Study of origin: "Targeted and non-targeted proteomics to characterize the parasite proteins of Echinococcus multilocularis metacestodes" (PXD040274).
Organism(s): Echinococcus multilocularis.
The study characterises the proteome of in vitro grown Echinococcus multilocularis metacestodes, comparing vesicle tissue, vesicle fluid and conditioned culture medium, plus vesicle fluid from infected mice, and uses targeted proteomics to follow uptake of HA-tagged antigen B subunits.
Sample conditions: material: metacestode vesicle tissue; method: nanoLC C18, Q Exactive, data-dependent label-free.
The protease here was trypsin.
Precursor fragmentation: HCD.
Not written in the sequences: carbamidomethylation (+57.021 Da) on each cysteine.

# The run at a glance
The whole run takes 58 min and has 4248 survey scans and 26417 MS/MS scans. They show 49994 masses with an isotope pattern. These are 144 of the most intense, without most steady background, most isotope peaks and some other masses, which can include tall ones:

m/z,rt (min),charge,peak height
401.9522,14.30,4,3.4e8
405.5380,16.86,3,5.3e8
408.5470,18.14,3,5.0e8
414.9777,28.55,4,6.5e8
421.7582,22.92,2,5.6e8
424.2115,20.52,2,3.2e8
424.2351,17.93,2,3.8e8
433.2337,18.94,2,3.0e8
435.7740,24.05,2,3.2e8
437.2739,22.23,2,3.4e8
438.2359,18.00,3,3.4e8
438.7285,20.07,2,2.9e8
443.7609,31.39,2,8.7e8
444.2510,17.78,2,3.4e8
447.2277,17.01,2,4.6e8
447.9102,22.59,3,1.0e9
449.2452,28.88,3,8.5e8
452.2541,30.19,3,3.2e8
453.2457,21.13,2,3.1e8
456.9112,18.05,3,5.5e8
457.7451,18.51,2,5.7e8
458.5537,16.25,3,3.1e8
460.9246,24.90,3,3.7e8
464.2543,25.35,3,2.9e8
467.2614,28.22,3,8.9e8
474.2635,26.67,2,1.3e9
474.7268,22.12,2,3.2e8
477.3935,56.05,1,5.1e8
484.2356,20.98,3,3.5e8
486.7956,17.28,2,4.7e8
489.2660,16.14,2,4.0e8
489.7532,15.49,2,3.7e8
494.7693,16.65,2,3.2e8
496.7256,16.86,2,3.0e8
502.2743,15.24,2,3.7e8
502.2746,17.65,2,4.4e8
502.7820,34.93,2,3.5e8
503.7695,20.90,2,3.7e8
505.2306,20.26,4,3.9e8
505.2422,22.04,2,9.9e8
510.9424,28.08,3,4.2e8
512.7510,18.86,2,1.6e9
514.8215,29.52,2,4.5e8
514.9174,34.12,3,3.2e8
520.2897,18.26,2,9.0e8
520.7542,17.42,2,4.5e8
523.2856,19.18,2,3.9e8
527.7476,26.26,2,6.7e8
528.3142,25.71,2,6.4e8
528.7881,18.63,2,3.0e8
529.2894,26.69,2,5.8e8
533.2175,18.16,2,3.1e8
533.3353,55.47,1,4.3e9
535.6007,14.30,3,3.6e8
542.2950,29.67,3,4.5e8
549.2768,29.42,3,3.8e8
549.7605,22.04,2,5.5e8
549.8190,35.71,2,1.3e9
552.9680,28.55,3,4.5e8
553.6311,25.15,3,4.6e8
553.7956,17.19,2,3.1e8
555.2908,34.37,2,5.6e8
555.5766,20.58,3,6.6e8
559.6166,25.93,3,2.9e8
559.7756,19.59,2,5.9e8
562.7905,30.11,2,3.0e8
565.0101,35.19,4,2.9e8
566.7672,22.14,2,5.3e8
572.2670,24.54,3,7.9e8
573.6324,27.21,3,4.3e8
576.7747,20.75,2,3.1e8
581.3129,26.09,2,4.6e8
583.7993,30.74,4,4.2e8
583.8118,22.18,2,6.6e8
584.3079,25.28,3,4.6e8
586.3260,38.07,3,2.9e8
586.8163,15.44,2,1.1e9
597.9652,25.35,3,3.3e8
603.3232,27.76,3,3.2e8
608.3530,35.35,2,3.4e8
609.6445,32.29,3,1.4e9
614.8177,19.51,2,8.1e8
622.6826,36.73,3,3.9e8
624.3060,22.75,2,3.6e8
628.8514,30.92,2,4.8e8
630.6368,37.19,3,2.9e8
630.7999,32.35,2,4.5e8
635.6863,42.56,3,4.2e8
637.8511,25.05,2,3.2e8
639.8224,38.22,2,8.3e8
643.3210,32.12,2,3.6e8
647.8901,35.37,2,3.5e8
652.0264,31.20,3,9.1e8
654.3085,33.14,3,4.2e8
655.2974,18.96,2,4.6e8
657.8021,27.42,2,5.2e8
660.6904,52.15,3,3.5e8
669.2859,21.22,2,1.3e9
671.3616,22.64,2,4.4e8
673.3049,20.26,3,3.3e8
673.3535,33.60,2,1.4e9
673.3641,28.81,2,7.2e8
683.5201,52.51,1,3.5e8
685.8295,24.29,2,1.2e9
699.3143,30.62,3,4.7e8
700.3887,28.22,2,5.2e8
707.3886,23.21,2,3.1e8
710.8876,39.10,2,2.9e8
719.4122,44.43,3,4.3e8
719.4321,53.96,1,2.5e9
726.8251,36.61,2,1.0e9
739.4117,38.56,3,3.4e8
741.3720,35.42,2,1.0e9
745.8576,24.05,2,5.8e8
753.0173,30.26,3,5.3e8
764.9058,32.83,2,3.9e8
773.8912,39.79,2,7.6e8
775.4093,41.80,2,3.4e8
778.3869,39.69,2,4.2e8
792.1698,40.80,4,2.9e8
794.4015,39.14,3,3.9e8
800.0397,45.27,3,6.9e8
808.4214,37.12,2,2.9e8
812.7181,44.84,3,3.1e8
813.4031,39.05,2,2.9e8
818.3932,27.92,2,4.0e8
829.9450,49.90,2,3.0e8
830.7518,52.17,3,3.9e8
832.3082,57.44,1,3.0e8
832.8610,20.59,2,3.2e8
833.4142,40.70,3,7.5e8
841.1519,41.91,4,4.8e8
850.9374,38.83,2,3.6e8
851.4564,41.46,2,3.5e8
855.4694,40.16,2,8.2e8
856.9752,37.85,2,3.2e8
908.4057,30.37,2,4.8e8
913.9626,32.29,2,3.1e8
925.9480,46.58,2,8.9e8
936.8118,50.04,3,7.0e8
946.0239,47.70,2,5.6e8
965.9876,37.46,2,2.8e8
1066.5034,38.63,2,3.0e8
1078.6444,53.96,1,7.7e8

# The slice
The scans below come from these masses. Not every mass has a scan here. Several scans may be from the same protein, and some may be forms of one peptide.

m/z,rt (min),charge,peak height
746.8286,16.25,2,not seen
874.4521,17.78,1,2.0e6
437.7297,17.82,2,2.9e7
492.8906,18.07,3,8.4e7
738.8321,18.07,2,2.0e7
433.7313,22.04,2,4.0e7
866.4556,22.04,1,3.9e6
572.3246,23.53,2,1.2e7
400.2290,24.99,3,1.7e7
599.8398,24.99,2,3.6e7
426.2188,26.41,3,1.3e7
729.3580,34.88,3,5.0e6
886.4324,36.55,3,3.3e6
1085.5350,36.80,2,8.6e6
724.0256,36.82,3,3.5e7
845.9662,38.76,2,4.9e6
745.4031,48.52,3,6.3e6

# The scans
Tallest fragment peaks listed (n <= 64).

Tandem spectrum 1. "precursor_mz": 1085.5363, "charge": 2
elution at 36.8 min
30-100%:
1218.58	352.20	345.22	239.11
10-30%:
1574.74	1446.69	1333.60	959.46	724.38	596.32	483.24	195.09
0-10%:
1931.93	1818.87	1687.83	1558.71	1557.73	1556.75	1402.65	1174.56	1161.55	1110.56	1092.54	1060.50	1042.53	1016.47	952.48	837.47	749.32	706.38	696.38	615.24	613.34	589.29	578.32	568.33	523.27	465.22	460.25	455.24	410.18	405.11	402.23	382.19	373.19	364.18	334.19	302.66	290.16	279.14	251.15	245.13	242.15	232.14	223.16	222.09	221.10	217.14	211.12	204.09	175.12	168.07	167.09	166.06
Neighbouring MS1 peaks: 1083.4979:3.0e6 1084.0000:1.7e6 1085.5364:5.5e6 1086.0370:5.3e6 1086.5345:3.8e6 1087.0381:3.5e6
Top candidate: THLMLQLDGTTPICEDIGR
Match confidence: 99%
Source protein: Mitochondrial-processing peptidase subunit beta (EmuJ_000113700, A0A087VZ00)
Peak annotations:
352.20 b3
239.11 b2
1218.58 y11
345.22 y3
483.24 b4
959.46 y8
1333.60 y12
1446.69 y13
596.32 b5
724.38 b6
1574.74 y14
1687.83 y15
1060.50 y9
1818.87 y16
334.19 b3-H2O
460.25 y4
175.12 y1
749.32 y6
1557.73 y14-NH3
245.13 LM internal
952.48 b8
232.14 y2
837.47 b7
455.24 a4
251.15 HL internal
211.12 a2
1161.55 y10
221.10 b2-H2O
615.24 PICED internal
568.33 a5
217.14 LM-CO internal
696.38 a6
1110.56 b10
589.29 y5
706.38 b6-H2O
242.15 LQ internal
465.22 b4-H2O
223.16 HL-CO internal
382.19 HLM internal
1556.75 y14-H2O
373.19 MLQ internal

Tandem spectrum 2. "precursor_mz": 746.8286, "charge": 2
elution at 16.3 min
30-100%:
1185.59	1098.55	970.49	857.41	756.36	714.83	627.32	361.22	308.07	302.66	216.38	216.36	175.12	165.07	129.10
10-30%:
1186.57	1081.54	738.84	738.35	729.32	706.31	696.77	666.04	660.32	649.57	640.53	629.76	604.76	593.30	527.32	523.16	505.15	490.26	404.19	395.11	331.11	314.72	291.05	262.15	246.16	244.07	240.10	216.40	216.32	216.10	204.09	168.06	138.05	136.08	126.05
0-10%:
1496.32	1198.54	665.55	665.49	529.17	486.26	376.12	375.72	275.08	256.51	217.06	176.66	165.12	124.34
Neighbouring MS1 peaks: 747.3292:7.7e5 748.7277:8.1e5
Top candidate: M(+15.99)CSQITEHEVSR
Match confidence: 99%
Source protein: Mitochondrial-processing peptidase subunit beta (EmuJ_000113700, A0A087VZ00)
Peak annotations:
857.41 y7
308.07 b2
970.49 y8
627.32 y5
1185.59 y10
175.12 y1
714.83 p-CH4SO++
756.36 y6
1098.55 y9
361.22 y3
490.26 y4
262.15 y2
523.16 b4
1081.54 y9-NH3
738.35 y6-H2O
244.07 b2-CH4SO
216.10 SQ internal
331.11 b3-CH4SO
593.30 y10++
505.15 b4-H2O
395.11 b3

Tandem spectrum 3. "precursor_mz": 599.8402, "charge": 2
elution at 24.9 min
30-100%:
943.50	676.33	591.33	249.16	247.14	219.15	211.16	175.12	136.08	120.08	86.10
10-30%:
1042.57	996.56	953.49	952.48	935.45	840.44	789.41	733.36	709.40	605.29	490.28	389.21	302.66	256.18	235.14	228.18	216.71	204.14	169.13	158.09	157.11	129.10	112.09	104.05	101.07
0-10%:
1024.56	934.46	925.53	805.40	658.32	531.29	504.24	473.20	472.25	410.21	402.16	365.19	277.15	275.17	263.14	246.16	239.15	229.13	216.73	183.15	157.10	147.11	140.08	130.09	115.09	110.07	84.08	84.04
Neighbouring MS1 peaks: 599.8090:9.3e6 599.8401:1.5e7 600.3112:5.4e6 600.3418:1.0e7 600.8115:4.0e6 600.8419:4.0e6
Top candidate: RVPINEMLAR
Match confidence: 99%
Source protein: Mitochondrial-processing peptidase subunit beta (EmuJ_000113700, A0A087VZ00)
Peak annotations:
175.12 y1
943.50 y8
591.33 p-NH3++
86.10 imm(L/I)
709.40 b6
157.11 y1-H2O
840.44 b7
256.18 b2
112.09 imm(R-NH3)
1042.57 y9
490.28 y4
104.05 imm(M)
228.18 a2
733.36 y6
158.09 y1-NH3
996.56 a9
1024.56 b9
229.13 y2-NH3
239.15 b2-NH3
472.25 y8++
84.04 imm(E-H2O)
246.16 y2
Further peaks fit a co-eluting peptide: FVYIATDNAGK [z=2] - y1 147.11, y2 204.14, b2 247.14, y3 275.17, y4 389.21, b3 410.21, y5 504.24, y6 605.29, y7 676.33, y8 789.41, y9 952.48

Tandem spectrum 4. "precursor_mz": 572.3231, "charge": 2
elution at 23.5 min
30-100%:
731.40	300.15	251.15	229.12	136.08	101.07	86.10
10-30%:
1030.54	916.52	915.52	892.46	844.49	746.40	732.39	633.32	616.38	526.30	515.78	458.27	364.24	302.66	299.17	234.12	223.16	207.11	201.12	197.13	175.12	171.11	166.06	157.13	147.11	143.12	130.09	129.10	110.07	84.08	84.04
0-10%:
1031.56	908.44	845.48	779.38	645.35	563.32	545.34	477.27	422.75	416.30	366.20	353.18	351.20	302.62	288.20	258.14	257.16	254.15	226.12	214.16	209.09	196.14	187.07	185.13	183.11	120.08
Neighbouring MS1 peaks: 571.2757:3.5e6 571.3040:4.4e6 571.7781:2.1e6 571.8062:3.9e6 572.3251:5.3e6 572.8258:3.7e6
Top candidate: IDAIDAEKLR
Match confidence: 99%
Source protein: Mitochondrial-processing peptidase subunit beta (EmuJ_000113700, A0A087VZ00)
Peak annotations:
86.10 imm(L/I)
229.12 b2
731.40 y6
300.15 b3
616.38 y5
175.12 y1
157.13 AI-CO internal
84.08 imm(K-NH3)
915.52 y8
844.49 y7
201.12 a2
84.04 imm(E-H2O)
1030.54 y9
515.78 y9++
458.27 y8++
258.14 EK internal
416.30 y3
185.13 AI internal
366.20 y6++
545.34 y4
187.07 DA internal
288.20 y2
422.75 y7++
563.32 p-H2O++

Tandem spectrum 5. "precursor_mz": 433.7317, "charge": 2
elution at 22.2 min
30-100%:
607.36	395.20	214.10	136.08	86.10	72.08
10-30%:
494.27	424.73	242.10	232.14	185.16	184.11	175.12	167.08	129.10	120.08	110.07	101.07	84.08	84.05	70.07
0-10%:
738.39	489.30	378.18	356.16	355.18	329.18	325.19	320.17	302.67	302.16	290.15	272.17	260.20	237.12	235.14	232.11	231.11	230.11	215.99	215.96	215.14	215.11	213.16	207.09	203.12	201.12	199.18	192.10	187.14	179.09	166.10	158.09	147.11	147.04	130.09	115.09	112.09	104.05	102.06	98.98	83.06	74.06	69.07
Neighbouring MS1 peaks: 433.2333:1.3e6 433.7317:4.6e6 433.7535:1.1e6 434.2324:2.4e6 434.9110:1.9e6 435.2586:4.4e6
Top candidate: QMLVYGR
Match confidence: 99%
Source protein: Mitochondrial-processing peptidase subunit beta (EmuJ_000113700, A0A087VZ00)
Peak annotations:
86.10 imm(L/I)
136.08 imm(Y)
395.20 y3
72.08 imm(V)
607.36 y5
494.27 y4
175.12 y1
242.10 b2-H2O
185.16 LV-CO internal
424.73 p-H2O++
84.05 imm(Q-NH3)
232.14 y2
101.07 a1
378.18 y3-NH3
213.16 LV internal
158.09 y1-NH3
215.11 y2-NH3
356.16 b3-NH3
232.11 a2
112.09 imm(R-NH3)
355.18 b3-H2O
104.05 imm(M)
738.39 y6

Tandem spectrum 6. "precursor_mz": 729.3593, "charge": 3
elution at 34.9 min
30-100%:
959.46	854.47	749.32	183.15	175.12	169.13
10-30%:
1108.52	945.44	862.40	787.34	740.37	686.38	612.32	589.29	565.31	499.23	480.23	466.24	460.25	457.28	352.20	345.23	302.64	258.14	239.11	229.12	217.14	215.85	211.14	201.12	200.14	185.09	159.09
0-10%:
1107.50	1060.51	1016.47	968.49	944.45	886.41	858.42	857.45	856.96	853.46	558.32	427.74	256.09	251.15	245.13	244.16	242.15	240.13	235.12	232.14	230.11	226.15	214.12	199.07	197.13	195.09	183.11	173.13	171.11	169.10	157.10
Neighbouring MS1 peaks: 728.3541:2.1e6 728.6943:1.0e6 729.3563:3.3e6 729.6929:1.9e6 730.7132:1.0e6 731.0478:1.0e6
Compared with scan 1, this peptide measures about 16.00 Da heavier. Shared peaks include scan 1's y1, y2, y3, y4, y5, y6, y8 and y9. Shifted by that mass: scan 1's b4 to 499.23, b5 to 612.32, b6 to 740.37, b7 to 853.46, b8 to 968.49.
Top candidate: THLM(+15.99)LQLDGTTPICEDIGR
Match confidence: 99%
Source protein: Mitochondrial-processing peptidase subunit beta (EmuJ_000113700, A0A087VZ00)
Peak annotations:
959.46 y8
749.32 y6
175.12 y1
183.15 PI-CO internal
345.23 y3
740.37 b6
239.11 b2
862.40 y7
499.23 b4
201.12 LD-CO internal
480.23 y8++
352.20 b3
589.29 y5
612.32 b5
229.12 LD internal
211.14 PI internal
460.25 y4
968.49 b8
853.46 b7
242.15 LQ internal
1060.51 y9
171.11 IG internal
232.14 y2
251.15 HL internal
Further peaks fit a co-eluting peptide: MPAPFENVEDTVPAQTPAAAK [z=3] - y5 457.28, y6 558.32, b7 787.34, y9 854.47, b8 886.41

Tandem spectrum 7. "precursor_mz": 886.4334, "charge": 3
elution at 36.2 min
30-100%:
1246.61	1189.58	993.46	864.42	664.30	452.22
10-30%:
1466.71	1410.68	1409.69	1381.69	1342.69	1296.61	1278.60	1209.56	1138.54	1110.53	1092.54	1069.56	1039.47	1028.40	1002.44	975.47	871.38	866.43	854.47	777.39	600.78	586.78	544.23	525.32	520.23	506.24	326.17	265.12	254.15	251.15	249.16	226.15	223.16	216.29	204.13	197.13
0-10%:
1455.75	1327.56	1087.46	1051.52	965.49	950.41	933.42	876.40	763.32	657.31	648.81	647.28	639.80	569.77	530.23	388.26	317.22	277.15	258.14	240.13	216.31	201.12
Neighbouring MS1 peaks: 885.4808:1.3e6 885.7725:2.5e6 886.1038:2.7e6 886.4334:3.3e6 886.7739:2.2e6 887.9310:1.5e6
Top candidate: YLYDRCPAVASIGPVESLPDYNR picked at isotope +2
Match confidence: 99%
Source protein: Mitochondrial-processing peptidase subunit beta (EmuJ_000113700, A0A087VZ00)
Peak annotations:
664.30 y5
1246.61 y11
1189.58 y10
864.42 y7
452.22 y3
993.46 y8
249.16 a2
777.39 y6
1466.71 b13
1278.60 b11-H2O
1039.47 b8
197.13 PV internal
1381.69 a12
586.78 y10-NH3++
1138.54 b9
1296.61 b11
975.47 y8-H2O
520.23 b8++
1092.54 y9
1110.53 a9
1410.68 b12 isotope
254.15 GPV internal
326.17 PVE internal
1209.56 b10
871.38 b6
1409.69 b12
201.12 SI internal
950.41 b7-H2O
277.15 b2
647.28 y5-NH3
240.13 VAS-H2O internal
639.80 b11-H2O++
569.77 b9++
258.14 VAS internal
648.81 b11++

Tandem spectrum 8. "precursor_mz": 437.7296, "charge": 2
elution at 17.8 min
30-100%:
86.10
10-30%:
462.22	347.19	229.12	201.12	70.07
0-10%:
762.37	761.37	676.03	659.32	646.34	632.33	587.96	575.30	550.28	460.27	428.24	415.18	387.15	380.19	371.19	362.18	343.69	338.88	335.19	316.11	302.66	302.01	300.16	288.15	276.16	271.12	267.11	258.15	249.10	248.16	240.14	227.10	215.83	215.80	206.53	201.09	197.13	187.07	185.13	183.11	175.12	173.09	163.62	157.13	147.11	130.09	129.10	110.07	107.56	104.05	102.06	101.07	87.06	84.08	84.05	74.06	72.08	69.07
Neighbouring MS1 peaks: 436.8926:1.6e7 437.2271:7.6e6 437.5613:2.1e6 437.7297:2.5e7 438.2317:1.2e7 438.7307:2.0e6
Relative to scan 4, this peptide measures about 269.19 Da lighter. The peaks in common include scan 4's b2 and b3. Moved by the same mass: that scan's y3 to 147.11 (y1 here), y4 to 276.16 (y2 here), y5 to 347.19 (y3 here), y6 to 462.22 (y4 here), y7 to 575.30 (y5 here).
Top candidate: IDAIDAEK
Match confidence: 99%
Source protein: Mitochondrial-processing peptidase subunit beta (EmuJ_000113700, A0A087VZ00)
Peak annotations:
86.10 imm(L/I)
229.12 b2
201.12 a2
347.19 y3
462.22 y4
84.08 imm(K-NH3)
129.10 y1-H2O
147.11 y1
300.16 b3
646.34 y6
761.37 y7
276.16 y2
130.09 y1-NH3
84.05 imm(E-H2O)
157.13 AI-CO internal
258.15 y2-H2O
102.06 imm(E)
187.07 DA internal
185.13 AI internal
575.30 y5
316.11 DAE internal
371.19 AIDA internal
415.18 DAID internal
201.09 AE internal
173.09 AE-CO internal

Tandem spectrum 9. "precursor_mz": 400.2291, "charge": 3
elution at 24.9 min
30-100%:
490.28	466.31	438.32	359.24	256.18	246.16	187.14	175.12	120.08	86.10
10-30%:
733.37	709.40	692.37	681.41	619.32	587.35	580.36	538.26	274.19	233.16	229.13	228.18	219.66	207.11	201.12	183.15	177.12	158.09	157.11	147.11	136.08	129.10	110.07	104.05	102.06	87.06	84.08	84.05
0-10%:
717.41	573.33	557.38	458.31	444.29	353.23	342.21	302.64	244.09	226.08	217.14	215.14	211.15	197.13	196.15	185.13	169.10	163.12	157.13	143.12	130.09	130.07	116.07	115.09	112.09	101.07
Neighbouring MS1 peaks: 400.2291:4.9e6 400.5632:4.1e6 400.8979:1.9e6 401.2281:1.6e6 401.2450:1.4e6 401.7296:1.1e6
The same neutral mass as scan 3, at another charge and at about the same time. The peaks in common include that scan's b2, b6, y1, y2, y4 and y6.
Top candidate: RVPINEMLAR
Match confidence: 99%
Source protein: Mitochondrial-processing peptidase subunit beta (EmuJ_000113700, A0A087VZ00)
Peak annotations:
256.18 b2
86.10 imm(L/I)
359.24 y3
175.12 y1
120.08 b2-NH3++
246.16 y2
490.28 y4
466.31 b4
438.32 a4
104.05 imm(M)
102.06 imm(E)
84.05 imm(E-H2O)
580.36 b5
87.06 imm(N)
619.32 y5
228.18 a2
709.40 b6
733.37 y6
158.09 y1-NH3
692.37 b6-NH3
177.12 b3++
229.13 y2-NH3
681.41 a6
157.11 y1-H2O
226.08 NE-H2O internal
112.09 imm(R-NH3)
342.21 y3-NH3
353.23 b3
244.09 NE internal
185.13 LA internal
157.13 LA-CO internal
197.13 VP internal

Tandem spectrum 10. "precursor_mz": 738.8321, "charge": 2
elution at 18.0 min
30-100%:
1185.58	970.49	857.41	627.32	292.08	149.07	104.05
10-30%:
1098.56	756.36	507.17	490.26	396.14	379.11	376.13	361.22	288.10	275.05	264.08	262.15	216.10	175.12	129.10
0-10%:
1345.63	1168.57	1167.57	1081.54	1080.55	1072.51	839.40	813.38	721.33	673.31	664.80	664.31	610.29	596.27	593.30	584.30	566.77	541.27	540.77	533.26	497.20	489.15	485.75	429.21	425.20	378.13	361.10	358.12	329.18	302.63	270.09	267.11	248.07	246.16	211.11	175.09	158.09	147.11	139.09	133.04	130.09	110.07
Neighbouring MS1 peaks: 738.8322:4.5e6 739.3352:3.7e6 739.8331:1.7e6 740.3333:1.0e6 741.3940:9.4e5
Compared with scan 2, this peptide measures about 15.99 Da lighter. Shared peaks include scan 2's y4, y5, y6, y7, y8, y9, y10 and y10++. Shifted by that mass: scan 2's b2 to 292.08, b3 to 379.11, b4 to 507.17.
Top candidate: MCSQITEHEVSR
Match confidence: 99%
Source protein: Mitochondrial-processing peptidase subunit beta (EmuJ_000113700, A0A087VZ00)
Peak annotations:
857.41 y7
1185.58 y10
292.08 b2
970.49 y8
627.32 y5
104.05 imm(M)
756.36 y6
175.12 y1
361.22 y3
1098.56 y9
264.08 a2
376.13 CSQ internal
262.15 y2
216.10 SQ internal
507.17 b4
490.26 y4
379.11 b3
593.30 y10++
541.27 y9-NH3++
673.31 y11++
1168.57 y10-NH3
358.12 CSQ-H2O internal
584.30 y10-H2O++
664.80 y11-NH3++
110.07 imm(H)
133.04 imm(C(cam))
361.10 b3-H2O
1345.63 y11
267.11 EH internal
839.40 y7-H2O
248.07 CS internal
1167.57 y10-H2O
610.29 y5-NH3
158.09 y1-NH3
485.75 y8++
429.21 y7++
329.18 SQI internal
664.31 y11-H2O++
540.77 y9-H2O++
497.20 TEHE internal
1080.55 y9-H2O

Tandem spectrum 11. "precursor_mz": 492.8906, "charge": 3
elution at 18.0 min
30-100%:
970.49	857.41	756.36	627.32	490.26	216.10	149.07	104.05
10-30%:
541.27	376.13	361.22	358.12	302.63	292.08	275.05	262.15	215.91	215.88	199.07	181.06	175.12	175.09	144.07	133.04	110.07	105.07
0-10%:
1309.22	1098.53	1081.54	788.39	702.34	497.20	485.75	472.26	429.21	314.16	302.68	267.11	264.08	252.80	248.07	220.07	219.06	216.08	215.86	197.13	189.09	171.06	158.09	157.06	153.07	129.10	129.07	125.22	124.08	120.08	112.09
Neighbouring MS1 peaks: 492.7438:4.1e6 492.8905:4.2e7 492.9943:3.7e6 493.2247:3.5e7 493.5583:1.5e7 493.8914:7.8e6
Same neutral mass as scan 10, at another charge and at about the same time. Recurring here: scan 10's y3, y4, y5, y6, y7, y7++, y8 and y8++.
Top candidate: MCSQITEHEVSR
Match confidence: 99%
Source protein: Mitochondrial-processing peptidase subunit beta (EmuJ_000113700, A0A087VZ00)
Peak annotations:
104.05 imm(M)
857.41 y7
216.10 SQ internal
627.32 y5
970.49 y8
490.26 y4
756.36 y6
110.07 imm(H)
376.13 CSQ internal
361.22 y3
175.12 y1
133.04 imm(C(cam))
262.15 y2
292.08 b2
358.12 CSQ-H2O internal
264.08 a2
267.11 EH internal
429.21 y7++
314.16 y5++
158.09 y1-NH3
1081.54 y9-NH3
220.07 CS-CO internal
248.07 CS internal
485.75 y8++
497.20 TEHE internal
112.09 imm(R-NH3)
472.26 y4-H2O

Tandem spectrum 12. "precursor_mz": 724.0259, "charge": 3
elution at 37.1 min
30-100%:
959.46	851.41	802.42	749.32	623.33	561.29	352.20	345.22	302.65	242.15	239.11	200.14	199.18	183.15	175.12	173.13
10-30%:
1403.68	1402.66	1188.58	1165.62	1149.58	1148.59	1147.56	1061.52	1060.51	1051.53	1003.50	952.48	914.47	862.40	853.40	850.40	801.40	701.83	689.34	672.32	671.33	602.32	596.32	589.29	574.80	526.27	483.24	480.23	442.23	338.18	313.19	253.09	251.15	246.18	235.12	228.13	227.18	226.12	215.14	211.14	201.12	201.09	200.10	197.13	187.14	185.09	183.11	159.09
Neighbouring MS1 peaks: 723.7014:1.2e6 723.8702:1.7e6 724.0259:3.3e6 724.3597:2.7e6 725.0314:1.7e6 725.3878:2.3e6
Same neutral mass as scan 1, in a different charge state and at about the same time. The peaks in common include scan 1's b4, b5, y1, y3, y5, y6, y8 and y9.
Top candidate: THLMLQLDGTTPICEDIGR
Match confidence: 99%
Source protein: Mitochondrial-processing peptidase subunit beta (EmuJ_000113700, A0A087VZ00)
Peak annotations:
959.46 y8
749.32 y6
352.20 b3
239.11 b2
175.12 y1
345.22 y3
596.32 b5
483.24 b4
480.23 y8++
862.40 y7
1061.52 y9 isotope
589.29 y5
1060.51 y9

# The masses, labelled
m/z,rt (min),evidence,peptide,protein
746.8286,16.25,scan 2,M(+15.99)CSQITEHEVSR,Mitochondrial-processing peptidase subunit beta (A0A087VZ00)
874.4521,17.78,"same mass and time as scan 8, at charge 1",IDAIDAEK,Mitochondrial-processing peptidase subunit beta (A0A087VZ00)
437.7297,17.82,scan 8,IDAIDAEK,Mitochondrial-processing peptidase subunit beta (A0A087VZ00)
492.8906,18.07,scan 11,MCSQITEHEVSR,Mitochondrial-processing peptidase subunit beta (A0A087VZ00)
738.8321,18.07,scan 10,MCSQITEHEVSR,Mitochondrial-processing peptidase subunit beta (A0A087VZ00)
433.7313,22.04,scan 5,QMLVYGR,Mitochondrial-processing peptidase subunit beta (A0A087VZ00)
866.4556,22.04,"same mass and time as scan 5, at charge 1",QMLVYGR,Mitochondrial-processing peptidase subunit beta (A0A087VZ00)
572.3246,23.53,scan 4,IDAIDAEKLR,Mitochondrial-processing peptidase subunit beta (A0A087VZ00)
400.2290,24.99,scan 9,RVPINEMLAR,Mitochondrial-processing peptidase subunit beta (A0A087VZ00)
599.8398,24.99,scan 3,RVPINEMLAR,Mitochondrial-processing peptidase subunit beta (A0A087VZ00)
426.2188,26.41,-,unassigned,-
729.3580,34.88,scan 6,THLM(+15.99)LQLDGTTPICEDIGR,Mitochondrial-processing peptidase subunit beta (A0A087VZ00)
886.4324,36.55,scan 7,YLYDRCPAVASIGPVESLPDYNR picked at isotope +2,Mitochondrial-processing peptidase subunit beta (A0A087VZ00)
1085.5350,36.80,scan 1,THLMLQLDGTTPICEDIGR,Mitochondrial-processing peptidase subunit beta (A0A087VZ00)
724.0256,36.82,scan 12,THLMLQLDGTTPICEDIGR,Mitochondrial-processing peptidase subunit beta (A0A087VZ00)
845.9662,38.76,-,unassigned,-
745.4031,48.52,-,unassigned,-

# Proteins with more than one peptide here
- Scans 1, 2, 3, 4, 5, 6, 7, 8, 9, 10, 11 and 12: 7 peptides of Mitochondrial-processing peptidase subunit beta (EmuJ_000113700, A0A087VZ00). These scans cover residues 370-381, 388-433 and 439-461 of its 471 residues.